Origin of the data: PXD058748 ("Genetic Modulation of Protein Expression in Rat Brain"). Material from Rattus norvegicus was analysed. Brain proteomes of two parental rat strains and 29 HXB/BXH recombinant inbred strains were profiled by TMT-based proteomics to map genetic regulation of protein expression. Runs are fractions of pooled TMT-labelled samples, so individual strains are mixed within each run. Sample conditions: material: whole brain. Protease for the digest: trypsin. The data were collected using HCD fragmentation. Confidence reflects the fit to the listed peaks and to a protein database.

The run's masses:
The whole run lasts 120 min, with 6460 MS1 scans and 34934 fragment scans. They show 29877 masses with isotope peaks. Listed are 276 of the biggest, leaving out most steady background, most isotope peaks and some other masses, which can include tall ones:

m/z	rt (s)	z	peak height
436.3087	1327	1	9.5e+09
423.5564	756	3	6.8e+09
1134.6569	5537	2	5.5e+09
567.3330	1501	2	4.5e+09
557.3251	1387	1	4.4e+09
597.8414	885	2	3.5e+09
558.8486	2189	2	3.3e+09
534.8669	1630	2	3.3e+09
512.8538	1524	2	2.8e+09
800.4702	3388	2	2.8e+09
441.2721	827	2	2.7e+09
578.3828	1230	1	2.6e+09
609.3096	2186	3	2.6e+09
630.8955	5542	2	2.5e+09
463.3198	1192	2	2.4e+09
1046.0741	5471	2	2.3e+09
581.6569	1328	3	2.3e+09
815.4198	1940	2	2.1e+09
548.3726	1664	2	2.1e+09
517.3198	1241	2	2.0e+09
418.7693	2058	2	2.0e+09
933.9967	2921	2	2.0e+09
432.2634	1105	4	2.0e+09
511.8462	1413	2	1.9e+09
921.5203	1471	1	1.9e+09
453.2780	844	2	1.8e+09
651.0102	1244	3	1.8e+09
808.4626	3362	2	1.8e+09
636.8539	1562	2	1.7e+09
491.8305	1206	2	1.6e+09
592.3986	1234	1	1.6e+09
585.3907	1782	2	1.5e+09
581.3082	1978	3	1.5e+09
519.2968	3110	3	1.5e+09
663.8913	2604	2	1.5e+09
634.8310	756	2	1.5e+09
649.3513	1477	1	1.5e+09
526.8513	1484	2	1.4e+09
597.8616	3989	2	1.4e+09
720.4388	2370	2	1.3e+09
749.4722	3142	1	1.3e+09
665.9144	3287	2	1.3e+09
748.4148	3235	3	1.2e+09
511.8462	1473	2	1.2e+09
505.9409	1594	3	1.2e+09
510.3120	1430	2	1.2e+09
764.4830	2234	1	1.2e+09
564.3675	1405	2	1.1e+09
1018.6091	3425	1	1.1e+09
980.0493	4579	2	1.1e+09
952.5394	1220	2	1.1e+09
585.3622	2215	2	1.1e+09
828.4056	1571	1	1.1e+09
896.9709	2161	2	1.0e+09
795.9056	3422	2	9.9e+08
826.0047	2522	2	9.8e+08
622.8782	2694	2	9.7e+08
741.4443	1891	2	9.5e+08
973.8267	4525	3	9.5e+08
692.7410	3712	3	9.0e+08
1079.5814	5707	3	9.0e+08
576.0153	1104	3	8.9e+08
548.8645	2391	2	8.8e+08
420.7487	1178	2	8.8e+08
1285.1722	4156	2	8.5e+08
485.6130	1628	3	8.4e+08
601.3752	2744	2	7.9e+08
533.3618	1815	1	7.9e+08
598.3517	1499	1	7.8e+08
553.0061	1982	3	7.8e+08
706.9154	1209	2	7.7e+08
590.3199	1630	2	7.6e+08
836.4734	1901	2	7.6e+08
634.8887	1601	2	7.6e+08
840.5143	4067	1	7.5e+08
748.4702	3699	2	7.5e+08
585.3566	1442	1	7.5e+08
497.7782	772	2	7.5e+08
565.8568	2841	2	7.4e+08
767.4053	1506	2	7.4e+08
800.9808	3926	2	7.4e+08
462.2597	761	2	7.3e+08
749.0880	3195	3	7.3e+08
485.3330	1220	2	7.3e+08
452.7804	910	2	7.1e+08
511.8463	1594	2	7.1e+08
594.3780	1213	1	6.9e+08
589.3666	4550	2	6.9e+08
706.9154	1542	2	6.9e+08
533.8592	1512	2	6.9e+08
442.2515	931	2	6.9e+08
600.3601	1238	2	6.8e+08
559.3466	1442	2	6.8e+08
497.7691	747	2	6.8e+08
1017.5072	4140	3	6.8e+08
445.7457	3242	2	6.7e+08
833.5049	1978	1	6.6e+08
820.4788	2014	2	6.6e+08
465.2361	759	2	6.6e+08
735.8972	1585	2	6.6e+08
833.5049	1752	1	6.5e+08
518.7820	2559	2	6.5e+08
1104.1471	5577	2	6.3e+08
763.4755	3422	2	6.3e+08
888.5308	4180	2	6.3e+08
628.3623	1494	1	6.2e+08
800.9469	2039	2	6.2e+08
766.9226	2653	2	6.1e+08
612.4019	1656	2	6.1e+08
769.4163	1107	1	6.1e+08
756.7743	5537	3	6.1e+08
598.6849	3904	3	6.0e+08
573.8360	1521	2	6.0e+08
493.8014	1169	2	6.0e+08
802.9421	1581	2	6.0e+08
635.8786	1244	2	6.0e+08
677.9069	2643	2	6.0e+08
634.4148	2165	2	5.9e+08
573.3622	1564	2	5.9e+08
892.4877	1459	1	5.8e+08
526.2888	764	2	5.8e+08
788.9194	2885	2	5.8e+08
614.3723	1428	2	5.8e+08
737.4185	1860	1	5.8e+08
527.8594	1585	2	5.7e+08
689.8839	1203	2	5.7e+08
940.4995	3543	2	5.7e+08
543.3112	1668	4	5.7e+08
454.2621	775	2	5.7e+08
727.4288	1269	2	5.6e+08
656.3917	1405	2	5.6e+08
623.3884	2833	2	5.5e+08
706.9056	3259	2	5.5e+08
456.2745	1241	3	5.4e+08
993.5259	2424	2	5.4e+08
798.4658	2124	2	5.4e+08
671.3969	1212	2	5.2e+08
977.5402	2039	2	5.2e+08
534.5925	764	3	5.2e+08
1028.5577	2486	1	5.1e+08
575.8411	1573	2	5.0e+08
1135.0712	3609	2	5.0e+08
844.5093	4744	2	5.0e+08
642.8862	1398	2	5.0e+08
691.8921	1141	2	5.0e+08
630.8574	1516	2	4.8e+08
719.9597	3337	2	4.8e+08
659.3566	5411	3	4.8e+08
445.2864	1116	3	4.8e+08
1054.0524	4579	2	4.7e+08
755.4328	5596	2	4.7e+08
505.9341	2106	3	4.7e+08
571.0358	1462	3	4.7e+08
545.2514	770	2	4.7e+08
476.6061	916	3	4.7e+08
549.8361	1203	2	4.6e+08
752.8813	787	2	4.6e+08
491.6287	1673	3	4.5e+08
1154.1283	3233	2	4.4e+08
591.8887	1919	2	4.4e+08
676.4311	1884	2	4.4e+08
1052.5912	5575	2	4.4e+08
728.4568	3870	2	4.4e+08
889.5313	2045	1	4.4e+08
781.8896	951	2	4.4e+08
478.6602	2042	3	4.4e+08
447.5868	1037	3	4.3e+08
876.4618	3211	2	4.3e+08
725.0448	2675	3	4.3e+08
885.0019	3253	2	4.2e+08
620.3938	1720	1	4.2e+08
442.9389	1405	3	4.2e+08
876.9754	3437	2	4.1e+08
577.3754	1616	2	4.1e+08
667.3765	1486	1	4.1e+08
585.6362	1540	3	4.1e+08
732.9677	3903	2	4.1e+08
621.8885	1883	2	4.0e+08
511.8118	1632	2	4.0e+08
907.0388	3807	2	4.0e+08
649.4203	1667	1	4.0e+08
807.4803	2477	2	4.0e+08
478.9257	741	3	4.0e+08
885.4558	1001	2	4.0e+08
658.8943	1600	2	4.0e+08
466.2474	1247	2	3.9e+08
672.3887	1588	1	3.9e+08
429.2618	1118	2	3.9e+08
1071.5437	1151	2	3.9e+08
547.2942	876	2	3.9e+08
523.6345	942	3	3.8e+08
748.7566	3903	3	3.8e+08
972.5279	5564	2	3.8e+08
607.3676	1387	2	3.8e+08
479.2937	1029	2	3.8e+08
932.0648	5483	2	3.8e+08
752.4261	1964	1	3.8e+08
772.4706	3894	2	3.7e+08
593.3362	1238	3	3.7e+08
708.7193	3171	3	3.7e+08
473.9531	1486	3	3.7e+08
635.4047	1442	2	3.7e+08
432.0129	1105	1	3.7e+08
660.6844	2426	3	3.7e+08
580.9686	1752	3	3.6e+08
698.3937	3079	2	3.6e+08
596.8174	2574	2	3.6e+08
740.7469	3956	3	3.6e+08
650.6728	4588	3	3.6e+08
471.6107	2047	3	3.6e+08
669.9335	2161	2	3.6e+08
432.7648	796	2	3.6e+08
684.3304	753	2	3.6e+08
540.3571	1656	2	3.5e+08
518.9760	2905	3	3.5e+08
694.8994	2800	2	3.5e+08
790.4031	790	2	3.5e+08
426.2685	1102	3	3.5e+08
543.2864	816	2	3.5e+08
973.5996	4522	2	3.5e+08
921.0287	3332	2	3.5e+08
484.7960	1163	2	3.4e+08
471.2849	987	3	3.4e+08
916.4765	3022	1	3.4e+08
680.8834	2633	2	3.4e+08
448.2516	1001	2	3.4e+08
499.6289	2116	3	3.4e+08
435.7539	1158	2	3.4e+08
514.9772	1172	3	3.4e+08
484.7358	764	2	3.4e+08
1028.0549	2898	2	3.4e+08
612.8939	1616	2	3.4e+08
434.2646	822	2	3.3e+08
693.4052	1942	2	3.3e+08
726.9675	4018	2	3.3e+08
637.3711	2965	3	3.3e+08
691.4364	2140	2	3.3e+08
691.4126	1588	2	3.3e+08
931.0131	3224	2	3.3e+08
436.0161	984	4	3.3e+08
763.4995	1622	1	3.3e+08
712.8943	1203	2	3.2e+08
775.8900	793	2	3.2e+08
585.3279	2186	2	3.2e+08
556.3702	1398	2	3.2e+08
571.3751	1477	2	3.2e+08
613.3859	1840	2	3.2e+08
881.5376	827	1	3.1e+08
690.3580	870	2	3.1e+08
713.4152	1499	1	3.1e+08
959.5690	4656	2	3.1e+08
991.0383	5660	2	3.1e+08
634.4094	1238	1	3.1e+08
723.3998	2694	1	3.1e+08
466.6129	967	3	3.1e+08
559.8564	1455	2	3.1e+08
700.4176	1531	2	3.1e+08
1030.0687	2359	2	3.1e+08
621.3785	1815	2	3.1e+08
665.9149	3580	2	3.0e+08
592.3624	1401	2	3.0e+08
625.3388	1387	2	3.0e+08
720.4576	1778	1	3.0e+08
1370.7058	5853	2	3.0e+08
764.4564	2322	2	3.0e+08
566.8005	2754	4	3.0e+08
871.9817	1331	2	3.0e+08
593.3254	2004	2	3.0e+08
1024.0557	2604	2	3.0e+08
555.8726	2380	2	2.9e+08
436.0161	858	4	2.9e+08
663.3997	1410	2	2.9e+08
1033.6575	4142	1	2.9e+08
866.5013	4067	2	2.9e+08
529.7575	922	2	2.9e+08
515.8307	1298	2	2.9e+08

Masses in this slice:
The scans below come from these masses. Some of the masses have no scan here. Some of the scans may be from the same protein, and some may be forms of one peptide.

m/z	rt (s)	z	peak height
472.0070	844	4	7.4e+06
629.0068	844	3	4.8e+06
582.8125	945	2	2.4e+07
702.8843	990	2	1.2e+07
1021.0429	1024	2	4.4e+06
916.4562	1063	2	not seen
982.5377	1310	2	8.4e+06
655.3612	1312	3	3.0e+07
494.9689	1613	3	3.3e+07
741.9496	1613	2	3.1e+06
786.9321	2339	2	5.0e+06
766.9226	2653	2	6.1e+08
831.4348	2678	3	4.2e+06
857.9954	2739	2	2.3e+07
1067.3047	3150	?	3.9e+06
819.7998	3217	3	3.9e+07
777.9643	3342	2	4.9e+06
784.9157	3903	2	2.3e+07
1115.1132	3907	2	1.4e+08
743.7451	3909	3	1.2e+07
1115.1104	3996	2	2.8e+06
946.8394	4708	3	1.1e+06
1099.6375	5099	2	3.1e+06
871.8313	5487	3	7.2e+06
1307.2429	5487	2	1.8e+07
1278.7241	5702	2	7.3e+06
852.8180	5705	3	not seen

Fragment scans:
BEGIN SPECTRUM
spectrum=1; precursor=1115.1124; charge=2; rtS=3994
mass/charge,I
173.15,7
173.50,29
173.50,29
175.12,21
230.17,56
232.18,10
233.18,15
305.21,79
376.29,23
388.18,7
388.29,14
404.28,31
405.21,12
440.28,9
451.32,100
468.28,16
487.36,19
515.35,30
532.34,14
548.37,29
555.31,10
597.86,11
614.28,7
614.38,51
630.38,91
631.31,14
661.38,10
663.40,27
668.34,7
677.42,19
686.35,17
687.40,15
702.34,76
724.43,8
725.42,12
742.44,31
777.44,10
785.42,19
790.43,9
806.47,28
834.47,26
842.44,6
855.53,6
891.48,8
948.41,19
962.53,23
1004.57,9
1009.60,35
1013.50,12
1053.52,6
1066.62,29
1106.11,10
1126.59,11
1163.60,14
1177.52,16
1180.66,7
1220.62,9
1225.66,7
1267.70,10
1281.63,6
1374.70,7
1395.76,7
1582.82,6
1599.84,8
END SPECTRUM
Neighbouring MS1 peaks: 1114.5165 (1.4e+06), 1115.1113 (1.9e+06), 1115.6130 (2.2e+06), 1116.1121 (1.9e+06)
What each peak is: 451.32 -> y(1); 305.21 -> cleaved tag; 663.40 -> y(3); 785.42 -> b(4); 686.35 -> b(3); 468.28 -> b(1); 1013.50 -> b(7); 1126.59 -> b(8); 555.31 -> b(2); 777.44 -> y(4); 1106.11 -> parent-H2O++; 1004.57 -> y(6); 440.28 -> a(1); 891.48 -> y(5); 1225.66 -> b(9); 668.34 -> b(3)-H2O; 842.44 -> b(5)
Proposed sequence: (+304.21)-YSMVGGNLVINNPDK(+304.21), secure, 99%
Probable second peptide in the scan: (+304.21)-VQEEFDIDMDAPETER, 2+, precursor 1114.52. Ions: 175.12 -> y(1); 405.21 -> y(3); 532.34 -> b(2); 631.31 -> y(5); 661.38 -> b(3); 702.34 -> y(6); 790.43 -> b(4); 948.41 -> y(8)

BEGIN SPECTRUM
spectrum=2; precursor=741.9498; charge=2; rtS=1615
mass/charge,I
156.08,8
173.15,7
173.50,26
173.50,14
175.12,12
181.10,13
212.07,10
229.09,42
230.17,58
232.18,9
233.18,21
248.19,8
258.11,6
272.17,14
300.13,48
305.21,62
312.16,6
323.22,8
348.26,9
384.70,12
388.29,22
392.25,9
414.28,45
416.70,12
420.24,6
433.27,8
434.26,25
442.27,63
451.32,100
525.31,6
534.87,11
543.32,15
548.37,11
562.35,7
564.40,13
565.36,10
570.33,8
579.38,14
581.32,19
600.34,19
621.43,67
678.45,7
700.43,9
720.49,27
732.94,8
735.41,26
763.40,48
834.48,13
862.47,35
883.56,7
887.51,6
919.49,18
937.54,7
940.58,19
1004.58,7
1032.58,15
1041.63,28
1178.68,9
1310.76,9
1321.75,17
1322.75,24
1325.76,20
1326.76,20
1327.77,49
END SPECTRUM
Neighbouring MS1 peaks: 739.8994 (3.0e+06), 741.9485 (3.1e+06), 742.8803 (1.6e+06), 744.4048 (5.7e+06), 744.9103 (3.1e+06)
What each peak is: 451.32 -> y(1); 621.43 -> y(3); 442.27 -> b(1); 305.21 -> cleaved tag; 763.40 -> b(4); 414.28 -> a(1); 862.47 -> b(5); 1041.63 -> y(7); 720.49 -> y(4); 735.41 -> a(4); 940.58 -> y(6); 600.34 -> b(3); 919.49 -> b(6); 1032.58 -> b(7); 543.32 -> b(2); 834.48 -> a(5); 564.40 -> y(2); 732.94 -> parent-H2O++; 883.56 -> y(5); 1004.58 -> a(7); 525.31 -> b(2)-H2O
Proposed sequence: (+304.21)-HTGYVGLK(+304.21), secure, 99%

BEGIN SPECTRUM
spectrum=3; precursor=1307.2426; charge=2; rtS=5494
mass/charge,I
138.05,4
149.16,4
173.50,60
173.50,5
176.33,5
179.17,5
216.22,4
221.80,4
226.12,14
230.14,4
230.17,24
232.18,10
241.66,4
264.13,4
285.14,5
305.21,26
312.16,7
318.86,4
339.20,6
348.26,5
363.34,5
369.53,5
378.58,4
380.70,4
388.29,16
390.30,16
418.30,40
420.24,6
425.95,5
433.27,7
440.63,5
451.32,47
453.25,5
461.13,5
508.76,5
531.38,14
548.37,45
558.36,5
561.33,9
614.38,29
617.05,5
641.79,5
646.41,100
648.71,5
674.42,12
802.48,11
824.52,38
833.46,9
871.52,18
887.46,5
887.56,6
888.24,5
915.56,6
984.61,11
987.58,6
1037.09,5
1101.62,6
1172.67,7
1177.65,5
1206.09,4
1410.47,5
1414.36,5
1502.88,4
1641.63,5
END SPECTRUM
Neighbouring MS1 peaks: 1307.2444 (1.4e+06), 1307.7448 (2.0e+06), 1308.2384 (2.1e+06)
What each peak is: 646.41 -> b(3); 451.32 -> y(1); 418.30 -> b(1); 824.52 -> y(4); 614.38 -> y(2); 305.21 -> cleaved tag; 871.52 -> b(5); 390.30 -> a(1); 531.38 -> b(2); 226.12 -> internal-PQ; 984.61 -> b(6); 1172.67 -> y(7); 1101.62 -> y(6); 339.20 -> internal-PQI; 987.58 -> y(5); 453.25 -> internal-PQIN
Proposed sequence: (+304.21)-LLDPQINTEIANYPIYK(+304.21), secure, 99%

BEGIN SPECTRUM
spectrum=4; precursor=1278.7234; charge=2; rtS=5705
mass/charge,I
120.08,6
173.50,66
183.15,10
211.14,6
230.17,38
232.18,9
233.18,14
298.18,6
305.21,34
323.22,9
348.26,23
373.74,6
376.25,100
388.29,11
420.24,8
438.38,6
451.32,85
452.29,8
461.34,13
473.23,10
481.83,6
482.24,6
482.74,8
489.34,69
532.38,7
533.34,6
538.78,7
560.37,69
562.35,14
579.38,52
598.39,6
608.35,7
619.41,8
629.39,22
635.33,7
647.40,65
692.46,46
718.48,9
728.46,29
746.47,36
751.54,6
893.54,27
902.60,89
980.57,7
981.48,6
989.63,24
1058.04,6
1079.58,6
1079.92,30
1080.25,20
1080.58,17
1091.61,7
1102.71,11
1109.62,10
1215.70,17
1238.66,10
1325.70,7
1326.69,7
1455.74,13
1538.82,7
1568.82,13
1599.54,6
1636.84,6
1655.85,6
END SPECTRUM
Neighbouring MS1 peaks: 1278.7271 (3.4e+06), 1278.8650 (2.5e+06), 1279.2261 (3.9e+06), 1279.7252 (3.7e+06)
What each peak is: 376.25 -> b(1); 902.60 -> y(5); 451.32 -> y(1); 560.37 -> b(3); 489.34 -> b(2); 647.40 -> b(4); 579.38 -> y(2); 692.46 -> y(3); 746.47 -> b(5); 305.21 -> cleaved tag; 728.46 -> b(5)-H2O; 893.54 -> b(6); 989.63 -> y(6); 348.26 -> a(1); 629.39 -> b(4)-H2O; 562.35 -> y(2)-NH3; 461.34 -> a(2); 1102.71 -> y(7); 1238.66 -> b(9); 183.15 -> internal-PL-CO; 1109.62 -> b(8); 718.48 -> a(5); 452.29 -> internal-PLLQ; 619.41 -> a(4); 980.57 -> b(7); 1325.70 -> b(10); 532.38 -> a(3); 1091.61 -> b(8)-H2O; 1636.84 -> b(13)-H2O; 120.08 -> imm. F; 298.18 -> internal-LSP; 211.14 -> internal-PL
Proposed sequence: (+304.21)-ALASVFSEESELSPLLQK(+304.21), secure, 99%

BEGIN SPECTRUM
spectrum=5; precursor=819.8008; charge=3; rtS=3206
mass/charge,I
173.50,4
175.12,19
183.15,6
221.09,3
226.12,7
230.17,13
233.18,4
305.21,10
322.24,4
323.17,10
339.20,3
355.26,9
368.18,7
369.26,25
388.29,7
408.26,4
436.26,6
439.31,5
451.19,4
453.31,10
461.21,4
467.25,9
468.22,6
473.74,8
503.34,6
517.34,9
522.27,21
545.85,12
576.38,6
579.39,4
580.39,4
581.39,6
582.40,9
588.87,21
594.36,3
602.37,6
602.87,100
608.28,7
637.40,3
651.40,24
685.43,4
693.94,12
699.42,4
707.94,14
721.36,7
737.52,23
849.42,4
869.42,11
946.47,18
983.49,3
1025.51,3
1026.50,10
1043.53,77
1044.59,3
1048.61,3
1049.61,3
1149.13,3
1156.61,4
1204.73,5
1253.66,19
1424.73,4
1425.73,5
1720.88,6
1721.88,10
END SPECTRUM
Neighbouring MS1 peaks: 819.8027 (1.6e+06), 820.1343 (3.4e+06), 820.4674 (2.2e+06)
What each peak is: 602.87 -> b(6)++; 1043.53 -> y(9); 369.26 -> b(1)++; 651.40 -> b(7)++; 737.52 -> b(1); 522.27 -> y(9)++; 175.12 -> y(1); 1253.66 -> y(11); 946.47 -> y(8); 707.94 -> b(8)++; 545.85 -> b(5)++; 1026.50 -> y(9)-NH3; 305.21 -> cleaved tag; 453.31 -> b(3)++; 323.17 -> internal-PPQ; 1721.88 -> y(16) isotope; 517.34 -> b(4)++; 473.74 -> y(8)++; 608.28 -> y(5); 721.36 -> y(6); 226.12 -> internal-PQ; 436.26 -> internal-LPPQ; 1720.88 -> y(16); 468.22 -> internal-PAQGN; 1204.73 -> b(6); 1425.73 -> y(13) isotope; 849.42 -> y(7); 699.42 -> b(8)-NH3++; 1156.61 -> y(10); 1424.73 -> y(13); 461.21 -> y(4); 1025.51 -> y(9)-H2O; 339.20 -> internal-PQI; 594.36 -> b(6)-NH3++
Proposed sequence: (+304.21)-K(+304.21)PAQGNPLPPQIFNGDR, secure, 99%

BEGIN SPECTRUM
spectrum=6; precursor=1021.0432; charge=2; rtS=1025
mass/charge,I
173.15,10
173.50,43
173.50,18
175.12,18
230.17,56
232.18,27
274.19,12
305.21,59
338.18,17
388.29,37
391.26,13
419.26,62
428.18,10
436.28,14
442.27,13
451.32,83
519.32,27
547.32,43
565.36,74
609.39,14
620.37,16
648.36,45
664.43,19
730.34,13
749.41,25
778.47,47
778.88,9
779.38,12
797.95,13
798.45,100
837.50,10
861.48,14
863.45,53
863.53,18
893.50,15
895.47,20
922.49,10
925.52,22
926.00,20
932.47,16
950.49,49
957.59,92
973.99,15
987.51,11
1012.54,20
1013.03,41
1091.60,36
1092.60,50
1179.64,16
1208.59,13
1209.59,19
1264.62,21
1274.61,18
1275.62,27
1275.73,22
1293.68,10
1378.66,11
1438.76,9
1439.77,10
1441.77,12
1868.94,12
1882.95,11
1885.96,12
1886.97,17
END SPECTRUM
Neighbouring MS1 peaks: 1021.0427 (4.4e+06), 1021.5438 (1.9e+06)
What each peak is: 451.32 -> y(1); 565.36 -> y(2); 419.26 -> b(1); 305.21 -> cleaved tag; 863.45 -> b(5); 950.49 -> b(6); 778.47 -> y(4); 648.36 -> b(3); 547.32 -> b(2); 1013.03 -> parent-NH3++ isotope; 1091.60 -> y(7); 519.32 -> a(2); 749.41 -> b(4); 1012.54 -> parent-NH3++; 664.43 -> y(3); 620.37 -> a(3); 932.47 -> b(6)-H2O; 893.50 -> y(5); 391.26 -> a(1); 922.49 -> a(6); 428.18 -> internal-PTDN
Proposed sequence: (+304.21)-NQTTNSPTDNVNK(+304.21), secure, 99%

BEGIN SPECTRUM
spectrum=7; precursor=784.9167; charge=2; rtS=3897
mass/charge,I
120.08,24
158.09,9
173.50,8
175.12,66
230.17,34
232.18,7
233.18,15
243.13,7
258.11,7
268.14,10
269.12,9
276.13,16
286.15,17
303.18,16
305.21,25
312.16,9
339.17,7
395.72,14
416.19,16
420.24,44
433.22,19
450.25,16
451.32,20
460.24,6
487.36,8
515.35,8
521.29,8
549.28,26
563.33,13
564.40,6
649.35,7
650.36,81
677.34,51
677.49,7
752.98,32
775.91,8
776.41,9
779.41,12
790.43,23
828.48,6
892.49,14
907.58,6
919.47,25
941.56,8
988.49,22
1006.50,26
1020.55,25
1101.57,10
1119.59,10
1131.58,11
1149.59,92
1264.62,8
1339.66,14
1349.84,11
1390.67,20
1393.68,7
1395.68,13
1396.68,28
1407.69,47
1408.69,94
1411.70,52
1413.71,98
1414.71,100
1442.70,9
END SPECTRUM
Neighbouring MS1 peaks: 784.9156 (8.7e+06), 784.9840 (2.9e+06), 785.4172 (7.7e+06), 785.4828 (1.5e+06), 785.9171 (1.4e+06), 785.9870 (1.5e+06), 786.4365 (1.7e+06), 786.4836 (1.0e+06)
What each peak is: 1149.59 -> y(9); 650.36 -> y(5); 175.12 -> y(1); 677.34 -> b(3); 420.24 -> b(1); 1006.50 -> b(6); 549.28 -> b(2); 1020.55 -> y(8); 919.47 -> b(5); 305.21 -> cleaved tag; 120.08 -> imm. F; 790.43 -> b(4); 988.49 -> b(6)-H2O; 433.22 -> y(3)-NH3; 286.15 -> y(2)-NH3; 276.13 -> internal-FQ; 303.18 -> y(2); 450.25 -> y(3); 892.49 -> y(7); 563.33 -> y(4); 779.41 -> y(6); 1131.58 -> y(9)-H2O; 1119.59 -> b(7); 1101.57 -> b(7)-H2O; 158.09 -> y(1)-NH3; 776.41 -> parent-NH3++; 775.91 -> parent-H2O++; 521.29 -> a(2); 649.35 -> a(3); 243.13 -> internal-LE; 258.11 -> internal-EQ
Proposed sequence: (+304.21)-DEQLESLFQR, secure, 99%

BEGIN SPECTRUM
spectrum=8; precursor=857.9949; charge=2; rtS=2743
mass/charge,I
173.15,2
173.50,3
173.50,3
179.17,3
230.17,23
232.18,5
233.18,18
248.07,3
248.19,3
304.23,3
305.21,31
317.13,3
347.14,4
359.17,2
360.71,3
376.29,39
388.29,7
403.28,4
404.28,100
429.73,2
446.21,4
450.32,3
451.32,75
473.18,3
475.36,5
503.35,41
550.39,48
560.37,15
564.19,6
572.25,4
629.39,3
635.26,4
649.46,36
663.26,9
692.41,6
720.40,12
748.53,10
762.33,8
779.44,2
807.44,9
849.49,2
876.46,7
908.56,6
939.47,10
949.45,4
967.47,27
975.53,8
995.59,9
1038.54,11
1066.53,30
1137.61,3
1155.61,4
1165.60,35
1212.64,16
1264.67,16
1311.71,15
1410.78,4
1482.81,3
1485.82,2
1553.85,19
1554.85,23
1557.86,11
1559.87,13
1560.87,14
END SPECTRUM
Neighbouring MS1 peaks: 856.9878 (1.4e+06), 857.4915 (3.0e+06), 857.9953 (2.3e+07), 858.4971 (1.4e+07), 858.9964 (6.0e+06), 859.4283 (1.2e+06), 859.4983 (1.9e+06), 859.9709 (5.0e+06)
What each peak is: 404.28 -> b(1); 451.32 -> y(1); 550.39 -> y(2); 503.35 -> b(2); 376.29 -> a(1); 649.46 -> y(3); 1165.60 -> b(8); 305.21 -> cleaved tag; 1066.53 -> b(7); 967.47 -> b(6); 1264.67 -> b(9); 1212.64 -> y(8); 560.37 -> b(3); 1311.71 -> y(9); 720.40 -> b(4); 1038.54 -> a(7); 748.53 -> y(4); 939.47 -> a(6); 807.44 -> b(5); 995.59 -> y(6); 692.41 -> a(4); 908.56 -> y(5); 475.36 -> a(2); 949.45 -> b(6)-H2O; 446.21 -> internal-SC(+57.02)VV; 1155.61 -> y(7); 347.14 -> internal-SC(+57.02)V; 1137.61 -> y(7)-H2O; 248.07 -> internal-C(+57.02)S; 317.13 -> internal-VGC(+57.02); 359.17 -> internal-C(+57.02)VV; 779.44 -> a(5); 849.49 -> parent-NH3++
Proposed sequence: (+304.21)-VVGC(+57.02)SC(+57.02)VVVK(+304.21), secure, 99%

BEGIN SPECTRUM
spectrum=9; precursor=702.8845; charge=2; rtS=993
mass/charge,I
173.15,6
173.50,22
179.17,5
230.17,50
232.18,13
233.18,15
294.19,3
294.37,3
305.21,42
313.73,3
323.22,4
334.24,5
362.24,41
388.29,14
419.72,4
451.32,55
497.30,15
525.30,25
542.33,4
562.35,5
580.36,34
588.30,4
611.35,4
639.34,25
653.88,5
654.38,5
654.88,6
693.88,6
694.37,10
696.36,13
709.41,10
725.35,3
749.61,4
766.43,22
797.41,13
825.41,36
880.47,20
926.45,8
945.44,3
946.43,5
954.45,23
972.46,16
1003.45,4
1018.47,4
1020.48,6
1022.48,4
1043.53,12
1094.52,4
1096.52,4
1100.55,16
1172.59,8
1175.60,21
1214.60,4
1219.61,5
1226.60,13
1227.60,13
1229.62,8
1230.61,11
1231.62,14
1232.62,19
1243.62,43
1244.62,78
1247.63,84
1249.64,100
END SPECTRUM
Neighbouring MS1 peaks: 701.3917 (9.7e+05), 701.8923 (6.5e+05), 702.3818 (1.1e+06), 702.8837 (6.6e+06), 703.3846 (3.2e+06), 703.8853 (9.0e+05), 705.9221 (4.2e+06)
What each peak is: 451.32 -> y(1); 305.21 -> cleaved tag; 362.24 -> b(1); 825.41 -> b(5); 580.36 -> y(2); 639.34 -> b(3); 525.30 -> b(2); 954.45 -> b(6); 766.43 -> y(4); 880.47 -> y(5); 497.30 -> a(2); 797.41 -> a(5); 696.36 -> b(4); 1043.53 -> y(6); 709.41 -> y(3); 694.37 -> parent-NH3++; 926.45 -> a(6); 693.88 -> parent-H2O++; 562.35 -> y(2)-H2O; 334.24 -> a(1); 611.35 -> a(3)
Proposed sequence: (+304.21)-GYNGEEK(+304.21), secure, 99%

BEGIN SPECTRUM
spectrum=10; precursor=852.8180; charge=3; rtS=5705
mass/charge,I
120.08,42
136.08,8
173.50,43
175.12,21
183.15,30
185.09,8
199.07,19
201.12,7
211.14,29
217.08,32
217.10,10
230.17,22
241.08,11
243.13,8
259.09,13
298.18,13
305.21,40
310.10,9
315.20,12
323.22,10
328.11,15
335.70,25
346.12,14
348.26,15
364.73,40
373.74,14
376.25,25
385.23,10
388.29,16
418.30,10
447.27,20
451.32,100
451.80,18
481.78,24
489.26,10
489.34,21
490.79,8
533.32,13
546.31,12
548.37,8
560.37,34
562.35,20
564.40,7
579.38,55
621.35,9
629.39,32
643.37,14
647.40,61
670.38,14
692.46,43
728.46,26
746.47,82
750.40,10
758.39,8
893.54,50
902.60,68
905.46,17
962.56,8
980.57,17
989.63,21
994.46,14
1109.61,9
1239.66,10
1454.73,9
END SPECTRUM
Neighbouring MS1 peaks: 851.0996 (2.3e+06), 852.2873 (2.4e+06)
Same neutral mass as scan 4, at another charge and at about the same time. The peaks in common include that scan's b(6), b(7), b(8), y(1), y(2), y(3), y(5) and y(6).
What each peak is: 451.32 -> y(1); 746.47 -> b(5); 902.60 -> y(5); 647.40 -> b(4); 579.38 -> y(2); 893.54 -> b(6); 692.46 -> y(3); 120.08 -> imm. F; 305.21 -> cleaved tag; 560.37 -> b(3); 217.08 -> internal-SE; 629.39 -> b(4)-H2O; 183.15 -> internal-PL-CO; 211.14 -> internal-PL; 728.46 -> b(5)-H2O; 376.25 -> b(1); 489.34 -> b(2); 989.63 -> y(6); 562.35 -> y(2)-NH3; 199.07 -> internal-SE-H2O; 451.80 -> y(5)++; 980.57 -> b(7); 328.11 -> internal-SEE-H2O; 348.26 -> a(1); 346.12 -> internal-SEE; 259.09 -> internal-EE; 298.18 -> internal-LSP; 241.08 -> internal-EE-H2O; 1109.61 -> b(8); 1454.73 -> b(11); 962.56 -> b(7)-H2O; 243.13 -> internal-EL; 185.09 -> internal-SP; 201.12 -> internal-LS
Proposed sequence: (+304.21)-ALASVFSEESELSPLLQK(+304.21), secure, 99%

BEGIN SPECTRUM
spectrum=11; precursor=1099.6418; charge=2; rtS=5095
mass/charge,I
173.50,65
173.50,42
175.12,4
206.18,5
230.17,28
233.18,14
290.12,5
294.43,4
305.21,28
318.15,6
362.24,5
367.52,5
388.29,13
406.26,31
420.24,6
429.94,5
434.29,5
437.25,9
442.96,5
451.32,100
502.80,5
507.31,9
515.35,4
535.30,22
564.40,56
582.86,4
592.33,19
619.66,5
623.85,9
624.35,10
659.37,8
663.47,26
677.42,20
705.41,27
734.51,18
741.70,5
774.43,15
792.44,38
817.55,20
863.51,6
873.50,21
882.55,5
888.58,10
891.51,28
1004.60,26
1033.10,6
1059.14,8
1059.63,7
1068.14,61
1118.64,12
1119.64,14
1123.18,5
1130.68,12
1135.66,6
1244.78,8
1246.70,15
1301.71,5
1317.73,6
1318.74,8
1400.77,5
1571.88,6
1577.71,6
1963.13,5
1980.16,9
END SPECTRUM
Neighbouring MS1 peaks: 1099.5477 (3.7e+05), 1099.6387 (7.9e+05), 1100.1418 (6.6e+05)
What each peak is: 451.32 -> y(1); 564.40 -> y(2); 792.44 -> b(5); 406.26 -> b(1); 305.21 -> cleaved tag; 891.51 -> b(6); 705.41 -> b(4); 1004.60 -> b(7); 663.47 -> y(3); 535.30 -> b(2); 873.50 -> b(6)-H2O; 677.42 -> a(4); 817.55 -> y(5)-CH4SO; 592.33 -> b(3); 734.51 -> y(4); 774.43 -> b(5)-H2O; 1246.70 -> b(9); 1119.64 -> b(8) isotope; 1130.68 -> y(8)-CH4SO; 1118.64 -> b(8); 888.58 -> y(6)-CH4SO; 507.31 -> a(2); 318.15 -> internal-M(+15.99)AV; 863.51 -> a(6); 1317.73 -> b(10); 1400.77 -> b(11)-CH4SO; 434.29 -> y(1)-NH3; 290.12 -> internal-AM(+15.99)A
Proposed sequence: (+304.21)-TEGLSVLNQAM(+15.99)AVIK(+304.21), secure, 99%

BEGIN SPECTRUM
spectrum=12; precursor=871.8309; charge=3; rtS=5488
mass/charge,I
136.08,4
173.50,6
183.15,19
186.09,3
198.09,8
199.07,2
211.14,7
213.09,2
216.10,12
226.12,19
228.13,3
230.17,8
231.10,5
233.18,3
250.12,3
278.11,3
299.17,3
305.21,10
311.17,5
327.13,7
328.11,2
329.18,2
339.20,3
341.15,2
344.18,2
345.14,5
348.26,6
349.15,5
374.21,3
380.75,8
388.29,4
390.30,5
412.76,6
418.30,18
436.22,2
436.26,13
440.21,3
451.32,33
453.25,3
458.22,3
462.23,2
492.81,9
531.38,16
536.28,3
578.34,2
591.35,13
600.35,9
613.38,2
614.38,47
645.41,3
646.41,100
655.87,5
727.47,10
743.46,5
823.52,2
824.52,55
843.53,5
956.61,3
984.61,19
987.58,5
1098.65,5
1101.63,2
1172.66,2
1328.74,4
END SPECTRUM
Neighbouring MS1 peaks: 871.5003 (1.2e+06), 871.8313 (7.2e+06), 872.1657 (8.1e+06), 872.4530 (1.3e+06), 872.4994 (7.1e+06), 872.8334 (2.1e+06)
Same neutral mass as scan 3, at another charge and at about the same time. Recurring here: that scan's b(3), b(6), y(1), y(2), y(4), y(5), y(6) and y(7).
What each peak is: 646.41 -> b(3); 824.52 -> y(4); 614.38 -> y(2); 451.32 -> y(1); 183.15 -> internal-PI-CO; 984.61 -> b(6); 226.12 -> internal-PQ; 418.30 -> b(1); 531.38 -> b(2); 216.10 -> internal-NT; 305.21 -> cleaved tag; 727.47 -> y(3); 198.09 -> internal-NT-H2O; 327.13 -> internal-NTE-H2O; 211.14 -> internal-PI; 412.76 -> y(4)++; 345.14 -> internal-NTE; 987.58 -> y(5); 231.10 -> internal-TE; 1098.65 -> b(7); 311.17 -> internal-INT-H2O; 390.30 -> a(1); 743.46 -> b(4); 349.15 -> internal-ANY; 136.08 -> imm. Y; 1328.74 -> b(9); 453.25 -> internal-PQIN; 339.20 -> internal-PQI; 228.13 -> internal-IN; 250.12 -> internal-NY-CO; 956.61 -> a(6); 186.09 -> internal-AN; 278.11 -> internal-NY; 458.22 -> internal-INTE; 374.21 -> internal-YPI; 299.17 -> internal-IAN; 329.18 -> internal-INT; 1101.63 -> y(6); 341.15 -> internal-DPQ; 462.23 -> internal-IANY; 1172.66 -> y(7); 344.18 -> internal-TEI; 213.09 -> internal-DP
Proposed sequence: (+304.21)-LLDPQINTEIANYPIYK(+304.21), secure, 99%

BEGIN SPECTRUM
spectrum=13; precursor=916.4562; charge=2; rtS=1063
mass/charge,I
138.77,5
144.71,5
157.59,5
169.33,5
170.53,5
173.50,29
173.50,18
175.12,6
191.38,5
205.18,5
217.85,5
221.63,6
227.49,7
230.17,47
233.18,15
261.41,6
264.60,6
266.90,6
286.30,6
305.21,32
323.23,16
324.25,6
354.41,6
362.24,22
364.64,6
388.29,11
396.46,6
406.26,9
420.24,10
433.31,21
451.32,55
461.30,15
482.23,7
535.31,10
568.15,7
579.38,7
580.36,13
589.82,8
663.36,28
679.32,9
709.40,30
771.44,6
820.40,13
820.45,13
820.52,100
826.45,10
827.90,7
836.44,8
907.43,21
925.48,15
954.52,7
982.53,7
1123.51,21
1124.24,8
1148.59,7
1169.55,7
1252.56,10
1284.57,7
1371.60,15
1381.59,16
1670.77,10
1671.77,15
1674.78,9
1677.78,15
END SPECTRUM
What each peak is: 451.32 -> y(1); 305.21 -> cleaved tag; 709.40 -> y(3); 663.36 -> b(4); 362.24 -> b(1); 907.43 -> b(6); 1123.51 -> b(8); 433.31 -> a(2); 1381.59 -> b(10); 925.48 -> y(5); 461.30 -> b(2); 1371.60 -> y(9); 580.36 -> y(2); 1252.56 -> b(9); 1169.55 -> y(7); 1284.57 -> y(8)
Proposed sequence: (+304.21)-GVSDEDTDEEK(+304.21), secure, 99%

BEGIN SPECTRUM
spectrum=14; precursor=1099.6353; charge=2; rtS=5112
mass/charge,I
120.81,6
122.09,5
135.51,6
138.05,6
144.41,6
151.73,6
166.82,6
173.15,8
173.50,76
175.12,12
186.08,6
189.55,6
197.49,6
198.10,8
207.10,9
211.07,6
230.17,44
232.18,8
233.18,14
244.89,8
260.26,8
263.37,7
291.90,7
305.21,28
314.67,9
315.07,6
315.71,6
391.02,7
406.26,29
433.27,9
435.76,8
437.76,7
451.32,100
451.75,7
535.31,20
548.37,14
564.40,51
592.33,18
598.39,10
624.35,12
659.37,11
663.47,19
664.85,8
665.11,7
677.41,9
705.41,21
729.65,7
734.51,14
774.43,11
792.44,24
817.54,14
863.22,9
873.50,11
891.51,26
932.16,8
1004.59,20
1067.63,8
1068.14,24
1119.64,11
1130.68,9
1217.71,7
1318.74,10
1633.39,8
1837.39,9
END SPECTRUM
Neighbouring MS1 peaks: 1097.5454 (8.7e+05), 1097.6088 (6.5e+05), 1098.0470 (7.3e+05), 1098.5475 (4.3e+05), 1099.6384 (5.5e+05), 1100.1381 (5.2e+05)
Same precursor as scan 11 and at about the same time. Recurring here: that scan's b(4), b(5), b(6), b(7), y(1), y(2), y(3) and y(4).
What each peak is: 451.32 -> y(1); 564.40 -> y(2); 406.26 -> b(1); 305.21 -> cleaved tag; 891.51 -> b(6); 792.44 -> b(5); 705.41 -> b(4); 1004.59 -> b(7); 535.31 -> b(2); 663.47 -> y(3); 592.33 -> b(3); 817.54 -> y(5)-CH4SO; 734.51 -> y(4); 774.43 -> b(5)-H2O; 873.50 -> b(6)-H2O; 1130.68 -> y(8)-CH4SO; 677.41 -> a(4)
Proposed sequence: (+304.21)-TEGLSVLNQAM(+15.99)AVIK(+304.21), secure, 99%

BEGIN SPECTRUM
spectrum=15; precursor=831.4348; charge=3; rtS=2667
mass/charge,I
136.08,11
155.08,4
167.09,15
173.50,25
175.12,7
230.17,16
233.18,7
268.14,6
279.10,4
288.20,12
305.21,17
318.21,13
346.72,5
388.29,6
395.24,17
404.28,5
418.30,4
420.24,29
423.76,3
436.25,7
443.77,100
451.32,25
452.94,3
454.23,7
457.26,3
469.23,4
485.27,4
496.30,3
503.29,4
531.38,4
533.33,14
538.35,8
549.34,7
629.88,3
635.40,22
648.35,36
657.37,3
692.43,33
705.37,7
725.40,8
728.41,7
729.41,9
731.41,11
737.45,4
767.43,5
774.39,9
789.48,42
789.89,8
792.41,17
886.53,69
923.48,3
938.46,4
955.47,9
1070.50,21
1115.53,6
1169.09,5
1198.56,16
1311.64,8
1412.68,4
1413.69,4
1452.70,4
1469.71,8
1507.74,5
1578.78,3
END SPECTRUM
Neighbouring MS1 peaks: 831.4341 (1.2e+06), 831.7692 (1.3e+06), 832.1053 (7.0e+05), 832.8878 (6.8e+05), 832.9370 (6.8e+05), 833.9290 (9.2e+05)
What each peak is: 443.77 -> y(6)++; 886.53 -> y(6); 789.48 -> y(5); 648.35 -> b(3); 692.43 -> y(4); 420.24 -> b(1); 451.32 -> y(1); 635.40 -> y(3); 1070.50 -> b(7); 792.41 -> b(5); 305.21 -> cleaved tag; 395.24 -> y(5)++; 1198.56 -> b(8); 533.33 -> b(2); 318.21 -> y(3)++; 136.08 -> imm. Y; 774.39 -> b(5)-H2O; 955.47 -> b(6); 1311.64 -> b(9); 538.35 -> y(2); 1469.71 -> b(11); 705.37 -> b(4); 346.72 -> y(4)++; 279.10 -> internal-YD; 1413.69 -> b(10) isotope; 1412.68 -> b(10); 155.08 -> internal-PG; 503.29 -> y(7)-H2O++
Proposed sequence: (+304.21)-DLDGSYDQLTGHPPGPSK(+304.21), secure, 99%

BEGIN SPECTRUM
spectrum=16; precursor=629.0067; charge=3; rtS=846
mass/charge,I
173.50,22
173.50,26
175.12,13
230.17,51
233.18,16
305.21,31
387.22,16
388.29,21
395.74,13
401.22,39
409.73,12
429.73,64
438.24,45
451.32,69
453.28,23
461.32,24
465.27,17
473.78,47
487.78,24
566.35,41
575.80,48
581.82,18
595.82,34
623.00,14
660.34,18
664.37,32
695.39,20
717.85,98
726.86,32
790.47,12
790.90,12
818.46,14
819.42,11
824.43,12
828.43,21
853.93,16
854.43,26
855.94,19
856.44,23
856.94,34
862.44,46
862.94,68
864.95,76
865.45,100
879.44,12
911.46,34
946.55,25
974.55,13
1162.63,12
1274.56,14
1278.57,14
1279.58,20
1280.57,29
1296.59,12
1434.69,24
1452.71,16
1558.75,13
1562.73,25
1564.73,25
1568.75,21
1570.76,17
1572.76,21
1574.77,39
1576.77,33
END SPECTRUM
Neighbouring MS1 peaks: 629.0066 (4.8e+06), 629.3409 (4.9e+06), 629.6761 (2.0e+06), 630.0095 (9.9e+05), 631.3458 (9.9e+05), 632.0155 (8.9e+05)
What each peak is: 717.85 -> b(10)++; 451.32 -> y(1); 429.73 -> b(5)-NH3++; 438.24 -> b(5)++; 566.35 -> y(2); 401.22 -> b(4)-NH3++; 595.82 -> b(8)++; 911.46 -> y(5); 664.37 -> b(3)-NH3; 305.21 -> cleaved tag; 946.55 -> a(6); 461.32 -> b(1); 487.78 -> b(6)++; 1434.69 -> b(10); 695.39 -> y(3); 660.34 -> b(9)++; 818.46 -> b(4); 623.00 -> parent-H2O+++; 974.55 -> b(6); 790.47 -> a(4); 409.73 -> b(4)++; 824.43 -> y(4)
Proposed sequence: (+304.21)-RYGHGVSEEDK(+304.21), secure, 99%

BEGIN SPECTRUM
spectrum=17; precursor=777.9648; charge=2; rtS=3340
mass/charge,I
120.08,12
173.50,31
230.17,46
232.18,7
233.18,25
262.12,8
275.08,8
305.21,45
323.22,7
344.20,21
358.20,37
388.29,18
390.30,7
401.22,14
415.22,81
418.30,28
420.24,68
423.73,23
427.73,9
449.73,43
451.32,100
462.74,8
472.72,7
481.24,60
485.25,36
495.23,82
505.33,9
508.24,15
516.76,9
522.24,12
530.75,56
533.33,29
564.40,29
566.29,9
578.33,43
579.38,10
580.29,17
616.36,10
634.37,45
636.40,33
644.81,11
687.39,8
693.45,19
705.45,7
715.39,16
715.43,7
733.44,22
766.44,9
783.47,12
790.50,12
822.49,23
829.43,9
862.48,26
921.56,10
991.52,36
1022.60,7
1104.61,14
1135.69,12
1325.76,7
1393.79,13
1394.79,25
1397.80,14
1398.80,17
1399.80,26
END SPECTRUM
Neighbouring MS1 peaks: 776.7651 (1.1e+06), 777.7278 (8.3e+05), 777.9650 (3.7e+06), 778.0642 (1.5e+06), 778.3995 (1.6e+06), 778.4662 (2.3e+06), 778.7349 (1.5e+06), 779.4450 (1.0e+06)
What each peak is: 451.32 -> y(1); 420.24 -> b(1); 634.37 -> b(3); 305.21 -> cleaved tag; 991.52 -> b(6); 564.40 -> y(2); 533.33 -> b(2); 862.48 -> b(5); 822.49 -> y(4); 733.44 -> b(4); 693.45 -> y(3); 1104.61 -> b(7); 1135.69 -> y(7); 616.36 -> b(3)-H2O; 921.56 -> y(5); 505.33 -> a(2); 1022.60 -> y(6); 715.43 -> b(4)-H2O; 705.45 -> a(4)
Proposed sequence: (+304.21)-DLTVEELK(+304.21), secure, 99%

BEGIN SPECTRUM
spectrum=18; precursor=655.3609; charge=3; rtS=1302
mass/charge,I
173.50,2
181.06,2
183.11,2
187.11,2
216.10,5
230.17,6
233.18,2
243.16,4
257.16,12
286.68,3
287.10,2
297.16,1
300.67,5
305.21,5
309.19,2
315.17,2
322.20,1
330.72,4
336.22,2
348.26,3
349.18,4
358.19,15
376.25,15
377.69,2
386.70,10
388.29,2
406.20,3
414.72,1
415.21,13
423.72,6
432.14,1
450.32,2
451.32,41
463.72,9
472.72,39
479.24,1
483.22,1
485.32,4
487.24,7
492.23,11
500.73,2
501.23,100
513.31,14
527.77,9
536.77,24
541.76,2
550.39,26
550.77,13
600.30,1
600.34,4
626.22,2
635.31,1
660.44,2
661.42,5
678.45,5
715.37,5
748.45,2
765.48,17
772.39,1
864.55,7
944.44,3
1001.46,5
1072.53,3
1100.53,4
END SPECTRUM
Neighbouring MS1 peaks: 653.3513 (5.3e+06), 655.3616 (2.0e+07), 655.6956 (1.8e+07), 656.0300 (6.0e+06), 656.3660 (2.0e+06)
What each peak is: 501.23 -> b(8)++; 451.32 -> y(1); 472.72 -> b(7)++; 550.39 -> y(2); 765.48 -> y(4); 376.25 -> b(1); 358.19 -> b(4)++; 513.31 -> b(2); 415.21 -> b(6)++; 550.77 -> b(9)++; 257.16 -> b(2)++; 492.23 -> b(8)-H2O++; 386.70 -> b(5)++; 463.72 -> b(7)-H2O++; 864.55 -> y(5); 216.10 -> internal-SQ; 715.37 -> b(4); 1001.46 -> b(8); 661.42 -> y(3)-NH3; 300.67 -> b(3)++; 678.45 -> y(3); 305.21 -> cleaved tag; 485.32 -> a(2); 1100.53 -> b(9); 349.18 -> b(4)-H2O++; 600.34 -> b(3); 944.44 -> b(7); 348.26 -> a(1); 406.20 -> b(6)-H2O++; 1072.53 -> a(9); 377.69 -> b(5)-H2O++; 541.76 -> b(9)-H2O++; 748.45 -> y(4)-NH3; 187.11 -> internal-VS; 660.44 -> y(3)-H2O; 315.17 -> internal-VSQ; 287.10 -> internal-GGDG; 600.30 -> b(10)++; 297.16 -> internal-VSQ-H2O; 772.39 -> b(5)
Proposed sequence: (+304.21)-AHSDGGDGVVSQVK(+304.21), secure, 99%

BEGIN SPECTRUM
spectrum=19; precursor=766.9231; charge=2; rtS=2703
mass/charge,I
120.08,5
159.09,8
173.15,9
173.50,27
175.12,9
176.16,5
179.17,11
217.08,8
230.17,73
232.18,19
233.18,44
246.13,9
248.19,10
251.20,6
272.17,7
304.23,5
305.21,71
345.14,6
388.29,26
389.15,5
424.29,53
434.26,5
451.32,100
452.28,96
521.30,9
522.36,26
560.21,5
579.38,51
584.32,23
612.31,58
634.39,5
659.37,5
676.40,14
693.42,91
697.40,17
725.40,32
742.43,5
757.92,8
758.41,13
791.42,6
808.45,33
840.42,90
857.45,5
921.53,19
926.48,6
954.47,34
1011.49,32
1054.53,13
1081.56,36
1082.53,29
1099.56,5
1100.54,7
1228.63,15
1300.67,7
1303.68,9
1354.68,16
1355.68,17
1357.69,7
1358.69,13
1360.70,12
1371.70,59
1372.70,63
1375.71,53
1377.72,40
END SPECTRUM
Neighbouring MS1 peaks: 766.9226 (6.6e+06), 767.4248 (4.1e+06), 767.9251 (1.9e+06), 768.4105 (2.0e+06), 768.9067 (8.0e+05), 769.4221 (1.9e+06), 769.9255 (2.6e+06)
What each peak is: 451.32 -> y(1); 452.28 -> b(1); 693.42 -> y(4); 840.42 -> b(4); 305.21 -> cleaved tag; 612.31 -> b(2); 424.29 -> a(1); 579.38 -> y(3); 1081.56 -> y(7); 954.47 -> b(5); 808.45 -> y(5); 725.40 -> b(3); 1011.49 -> b(6); 1082.53 -> b(7); 522.36 -> y(2); 584.32 -> a(2); 921.53 -> y(6); 697.40 -> a(3); 676.40 -> y(4)-NH3; 758.41 -> parent-NH3++; 1054.53 -> a(7); 757.92 -> parent-H2O++; 791.42 -> y(5)-NH3; 926.48 -> a(5); 120.08 -> imm. F; 389.15 -> internal-C(+57.02)LD
Proposed sequence: (+304.21)-FC(+57.02)LDNGAK(+304.21), secure, 99%

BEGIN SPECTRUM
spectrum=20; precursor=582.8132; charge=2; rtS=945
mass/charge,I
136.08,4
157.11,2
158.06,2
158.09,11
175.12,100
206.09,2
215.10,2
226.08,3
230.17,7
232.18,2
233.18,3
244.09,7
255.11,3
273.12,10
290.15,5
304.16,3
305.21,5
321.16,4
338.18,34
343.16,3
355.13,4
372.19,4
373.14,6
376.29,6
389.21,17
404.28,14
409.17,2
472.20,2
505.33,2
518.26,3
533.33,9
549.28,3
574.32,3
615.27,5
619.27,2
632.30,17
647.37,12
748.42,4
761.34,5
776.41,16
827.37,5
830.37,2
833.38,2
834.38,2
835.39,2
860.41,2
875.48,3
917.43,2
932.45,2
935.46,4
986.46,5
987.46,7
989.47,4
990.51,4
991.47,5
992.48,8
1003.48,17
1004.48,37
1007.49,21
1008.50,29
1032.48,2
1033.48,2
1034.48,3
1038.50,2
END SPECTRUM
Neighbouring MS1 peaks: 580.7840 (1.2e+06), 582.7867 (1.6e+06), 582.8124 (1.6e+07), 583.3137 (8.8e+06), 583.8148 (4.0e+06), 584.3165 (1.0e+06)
What each peak is: 175.12 -> y(1); 632.30 -> y(5); 389.21 -> y(3); 776.41 -> b(4); 404.28 -> b(1); 647.37 -> b(3); 158.09 -> y(1)-NH3; 273.12 -> y(2)-NH3; 533.33 -> b(2); 244.09 -> internal-EN; 376.29 -> a(1); 373.14 -> internal-ENE; 305.21 -> cleaved tag; 761.34 -> y(6); 615.27 -> y(5)-NH3; 290.15 -> y(2); 748.42 -> a(4); 355.13 -> internal-ENE-H2O; 990.51 -> b(6); 372.19 -> y(3)-NH3; 343.16 -> internal-NEV; 226.08 -> internal-EN-H2O; 875.48 -> b(5); 518.26 -> y(4); 157.11 -> y(1)-H2O; 472.20 -> internal-ENEV; 215.10 -> internal-VD; 505.33 -> a(2)
Proposed sequence: (+304.21)-VENEVDR, secure, 99%

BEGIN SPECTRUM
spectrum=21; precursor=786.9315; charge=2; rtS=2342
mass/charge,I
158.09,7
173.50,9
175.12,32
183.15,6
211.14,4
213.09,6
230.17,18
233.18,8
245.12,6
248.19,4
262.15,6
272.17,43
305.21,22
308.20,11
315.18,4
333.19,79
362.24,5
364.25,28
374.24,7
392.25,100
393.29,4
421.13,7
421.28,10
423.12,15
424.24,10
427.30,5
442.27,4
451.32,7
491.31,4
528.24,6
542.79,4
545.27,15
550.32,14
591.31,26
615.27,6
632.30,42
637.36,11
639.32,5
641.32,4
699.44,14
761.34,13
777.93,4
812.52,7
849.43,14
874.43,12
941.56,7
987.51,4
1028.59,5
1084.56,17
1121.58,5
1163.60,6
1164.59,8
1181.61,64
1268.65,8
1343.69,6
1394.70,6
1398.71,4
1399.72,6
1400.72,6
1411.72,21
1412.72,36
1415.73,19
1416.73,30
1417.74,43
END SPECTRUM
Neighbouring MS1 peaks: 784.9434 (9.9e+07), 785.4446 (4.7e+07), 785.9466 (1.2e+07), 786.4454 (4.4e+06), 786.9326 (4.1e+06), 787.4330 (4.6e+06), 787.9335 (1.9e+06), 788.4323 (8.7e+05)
What each peak is: 392.25 -> b(1); 333.19 -> y(3); 1181.61 -> y(11); 632.30 -> y(6); 175.12 -> y(1); 364.25 -> a(1); 591.31 -> y(11)++; 305.21 -> cleaved tag; 1084.56 -> y(10); 545.27 -> y(5); 550.32 -> internal-PPLLE; 699.44 -> b(4); 761.34 -> y(7); 874.43 -> y(8); 308.20 -> internal-PPL; 637.36 -> internal-PPLLES; 421.28 -> internal-PPLL; 1164.59 -> y(11)-NH3; 158.09 -> y(1)-NH3; 812.52 -> b(5); 941.56 -> b(6); 262.15 -> y(2); 245.12 -> y(2)-NH3; 1163.60 -> y(11)-H2O; 528.24 -> y(5)-NH3; 213.09 -> internal-PD; 615.27 -> y(6)-NH3; 183.15 -> internal-PL-CO; 1028.59 -> b(7); 211.14 -> internal-PL; 987.51 -> y(9); 542.79 -> y(10)++; 315.18 -> y(3)-H2O; 777.93 -> parent-H2O++
Proposed sequence: (+304.21)-SPPLLESPDASR, secure, 99%

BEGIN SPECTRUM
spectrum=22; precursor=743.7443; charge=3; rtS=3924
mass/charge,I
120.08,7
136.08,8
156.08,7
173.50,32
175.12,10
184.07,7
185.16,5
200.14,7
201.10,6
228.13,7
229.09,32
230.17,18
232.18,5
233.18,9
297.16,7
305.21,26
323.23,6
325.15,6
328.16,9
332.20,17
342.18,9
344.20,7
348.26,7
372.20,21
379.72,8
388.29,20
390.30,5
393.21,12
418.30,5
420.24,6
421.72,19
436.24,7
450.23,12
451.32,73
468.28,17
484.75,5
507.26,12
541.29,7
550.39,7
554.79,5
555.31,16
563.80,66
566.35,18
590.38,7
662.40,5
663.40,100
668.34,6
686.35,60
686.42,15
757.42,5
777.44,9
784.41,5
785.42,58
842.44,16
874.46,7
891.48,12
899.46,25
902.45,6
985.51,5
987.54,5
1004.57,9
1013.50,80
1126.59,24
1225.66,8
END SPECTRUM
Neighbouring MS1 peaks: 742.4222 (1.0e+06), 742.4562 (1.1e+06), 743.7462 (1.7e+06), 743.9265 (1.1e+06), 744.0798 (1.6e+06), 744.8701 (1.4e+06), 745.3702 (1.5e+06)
The same neutral mass as scan 1, in a different charge state. Shared peaks include that scan's b(7), b(8), b(9), y(1), y(3), y(4), y(5) and y(6).
What each peak is: 663.40 -> y(3); 1013.50 -> b(7); 451.32 -> y(1); 686.35 -> b(3); 785.42 -> b(4); 229.09 -> internal-NN; 305.21 -> cleaved tag; 899.46 -> b(6); 1126.59 -> b(8); 566.35 -> y(2); 332.20 -> y(3)++; 468.28 -> b(1); 842.44 -> b(5); 555.31 -> b(2); 891.48 -> y(5); 777.44 -> y(4); 342.18 -> internal-INN; 328.16 -> internal-VGGN; 1004.57 -> y(6); 1225.66 -> b(9); 136.08 -> imm. Y; 874.46 -> y(5)-NH3; 200.14 -> internal-NL-CO; 228.13 -> internal-NL; 668.34 -> b(3)-H2O; 201.10 -> internal-NN-CO; 757.42 -> a(4); 985.51 -> a(7); 987.54 -> y(6)-NH3
Proposed sequence: (+304.21)-YSMVGGNLVINNPDK(+304.21), secure, 99%

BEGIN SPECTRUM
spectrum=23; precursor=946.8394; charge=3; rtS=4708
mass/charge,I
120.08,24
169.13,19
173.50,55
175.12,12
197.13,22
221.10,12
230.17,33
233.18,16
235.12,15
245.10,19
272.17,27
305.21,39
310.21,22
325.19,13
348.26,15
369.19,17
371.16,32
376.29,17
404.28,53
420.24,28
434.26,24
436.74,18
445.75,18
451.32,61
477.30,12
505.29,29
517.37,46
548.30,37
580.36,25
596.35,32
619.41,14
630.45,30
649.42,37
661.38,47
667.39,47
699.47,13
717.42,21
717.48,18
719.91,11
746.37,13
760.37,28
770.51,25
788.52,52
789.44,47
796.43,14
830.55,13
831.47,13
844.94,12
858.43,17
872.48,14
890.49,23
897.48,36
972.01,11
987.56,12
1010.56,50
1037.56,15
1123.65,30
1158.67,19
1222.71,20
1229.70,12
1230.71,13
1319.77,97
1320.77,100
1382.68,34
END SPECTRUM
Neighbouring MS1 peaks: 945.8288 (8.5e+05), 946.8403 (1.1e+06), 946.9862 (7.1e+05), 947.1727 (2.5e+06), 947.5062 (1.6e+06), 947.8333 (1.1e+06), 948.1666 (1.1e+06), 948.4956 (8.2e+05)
What each peak is: 1320.77 -> y(12) isotope; 1319.77 -> y(12); 1010.56 -> y(9); 789.44 -> b(4); 667.39 -> y(6); 661.38 -> b(3); 305.21 -> cleaved tag; 548.30 -> b(2); 897.48 -> y(8); 1382.68 -> b(9); 596.35 -> y(5); 1123.65 -> y(10); 760.37 -> b(10)++; 420.24 -> b(1); 272.17 -> y(2); 120.08 -> imm. F; 890.49 -> b(5); 197.13 -> internal-PV; 310.21 -> internal-PVL; 1222.71 -> y(11); 169.13 -> internal-PV-CO; 858.43 -> b(12)++; 369.19 -> y(3)-NH3; 235.12 -> internal-HP; 1037.56 -> b(6); 796.43 -> y(7); 872.48 -> b(5)-H2O; 325.19 -> internal-PLN; 175.12 -> y(1); 719.91 -> y(13)-H2O++
Proposed sequence: (+304.21)-DQLQTFSEEHPVLLTEAPLNPR, secure, 99%

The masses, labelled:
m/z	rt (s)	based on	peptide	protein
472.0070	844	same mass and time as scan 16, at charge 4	(+304.21)-RYGHGVSEEDK(+304.21)	Cntn1
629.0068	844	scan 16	(+304.21)-RYGHGVSEEDK(+304.21)	Cntn1
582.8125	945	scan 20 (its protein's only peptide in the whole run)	(+304.21)-VENEVDR	Tspan3 (rests on one peptide)
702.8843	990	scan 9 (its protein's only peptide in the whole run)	(+304.21)-GYNGEEK(+304.21)	Ptpn5 (rests on one peptide)
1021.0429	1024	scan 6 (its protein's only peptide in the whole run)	(+304.21)-NQTTNSPTDNVNK(+304.21)	Tcaf1 (rests on one peptide)
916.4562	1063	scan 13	(+304.21)-GVSDEDTDEEK(+304.21)	Rabgap1
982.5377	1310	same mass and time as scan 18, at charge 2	(+304.21)-AHSDGGDGVVSQVK(+304.21)	Cntn1
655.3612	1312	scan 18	(+304.21)-AHSDGGDGVVSQVK(+304.21)	Cntn1
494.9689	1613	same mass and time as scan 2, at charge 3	(+304.21)-HTGYVGLK(+304.21)	Usp7
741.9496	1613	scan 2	(+304.21)-HTGYVGLK(+304.21)	Usp7
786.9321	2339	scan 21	(+304.21)-SPPLLESPDASR	Snx17
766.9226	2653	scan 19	(+304.21)-FC(+57.02)LDNGAK(+304.21)	Pgk1
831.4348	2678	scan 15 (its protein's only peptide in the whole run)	(+304.21)-DLDGSYDQLTGHPPGPSK(+304.21)	Kcnip2 (rests on one peptide)
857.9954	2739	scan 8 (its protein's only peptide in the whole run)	(+304.21)-VVGC(+57.02)SC(+57.02)VVVK(+304.21)	Rps12 (rests on one peptide)
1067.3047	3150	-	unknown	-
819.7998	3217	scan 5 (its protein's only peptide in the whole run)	(+304.21)-K(+304.21)PAQGNPLPPQIFNGDR	Sh3bgrl2 (rests on one peptide)
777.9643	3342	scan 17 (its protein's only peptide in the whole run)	(+304.21)-DLTVEELK(+304.21)	Uevld (rests on one peptide)
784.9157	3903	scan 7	(+304.21)-DEQLESLFQR	Eif2s1
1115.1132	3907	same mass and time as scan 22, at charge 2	(+304.21)-YSMVGGNLVINNPDK(+304.21)	Cntn1
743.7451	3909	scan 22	(+304.21)-YSMVGGNLVINNPDK(+304.21)	Cntn1
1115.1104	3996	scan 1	(+304.21)-YSMVGGNLVINNPDK(+304.21)	Cntn1
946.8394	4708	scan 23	(+304.21)-DQLQTFSEEHPVLLTEAPLNPR	Actr1a
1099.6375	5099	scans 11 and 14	(+304.21)-TEGLSVLNQAM(+15.99)AVIK(+304.21)	Eif2s1
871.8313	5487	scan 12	(+304.21)-LLDPQINTEIANYPIYK(+304.21)	Rabgap1
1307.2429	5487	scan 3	(+304.21)-LLDPQINTEIANYPIYK(+304.21)	Rabgap1
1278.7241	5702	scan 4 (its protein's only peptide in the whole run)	(+304.21)-ALASVFSEESELSPLLQK(+304.21)	Scfd2 (rests on one peptide)
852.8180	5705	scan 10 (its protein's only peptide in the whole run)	(+304.21)-ALASVFSEESELSPLLQK(+304.21)	Scfd2 (rests on one peptide)

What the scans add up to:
- Scans 1, 16, 18 and 22: 3 peptides of Contactin-1 (Cntn1, Q63198). These scans cover residues 27-37, 91-105 and 980-993 of its 1021 residues.
- Scans 3, 12 and 13: 2 peptides of RAB GTPase activating protein 1 (Rabgap1, D3ZX42). These scans cover residues 194-210 and 986-996 of its 1065 residues.
- Scans 7, 11 and 14: 2 peptides of Eukaryotic translation initiation factor 2 subunit 1 (Eif2s1, P68101). These scans cover residues 124-133 and 245-259 of its 315 residues.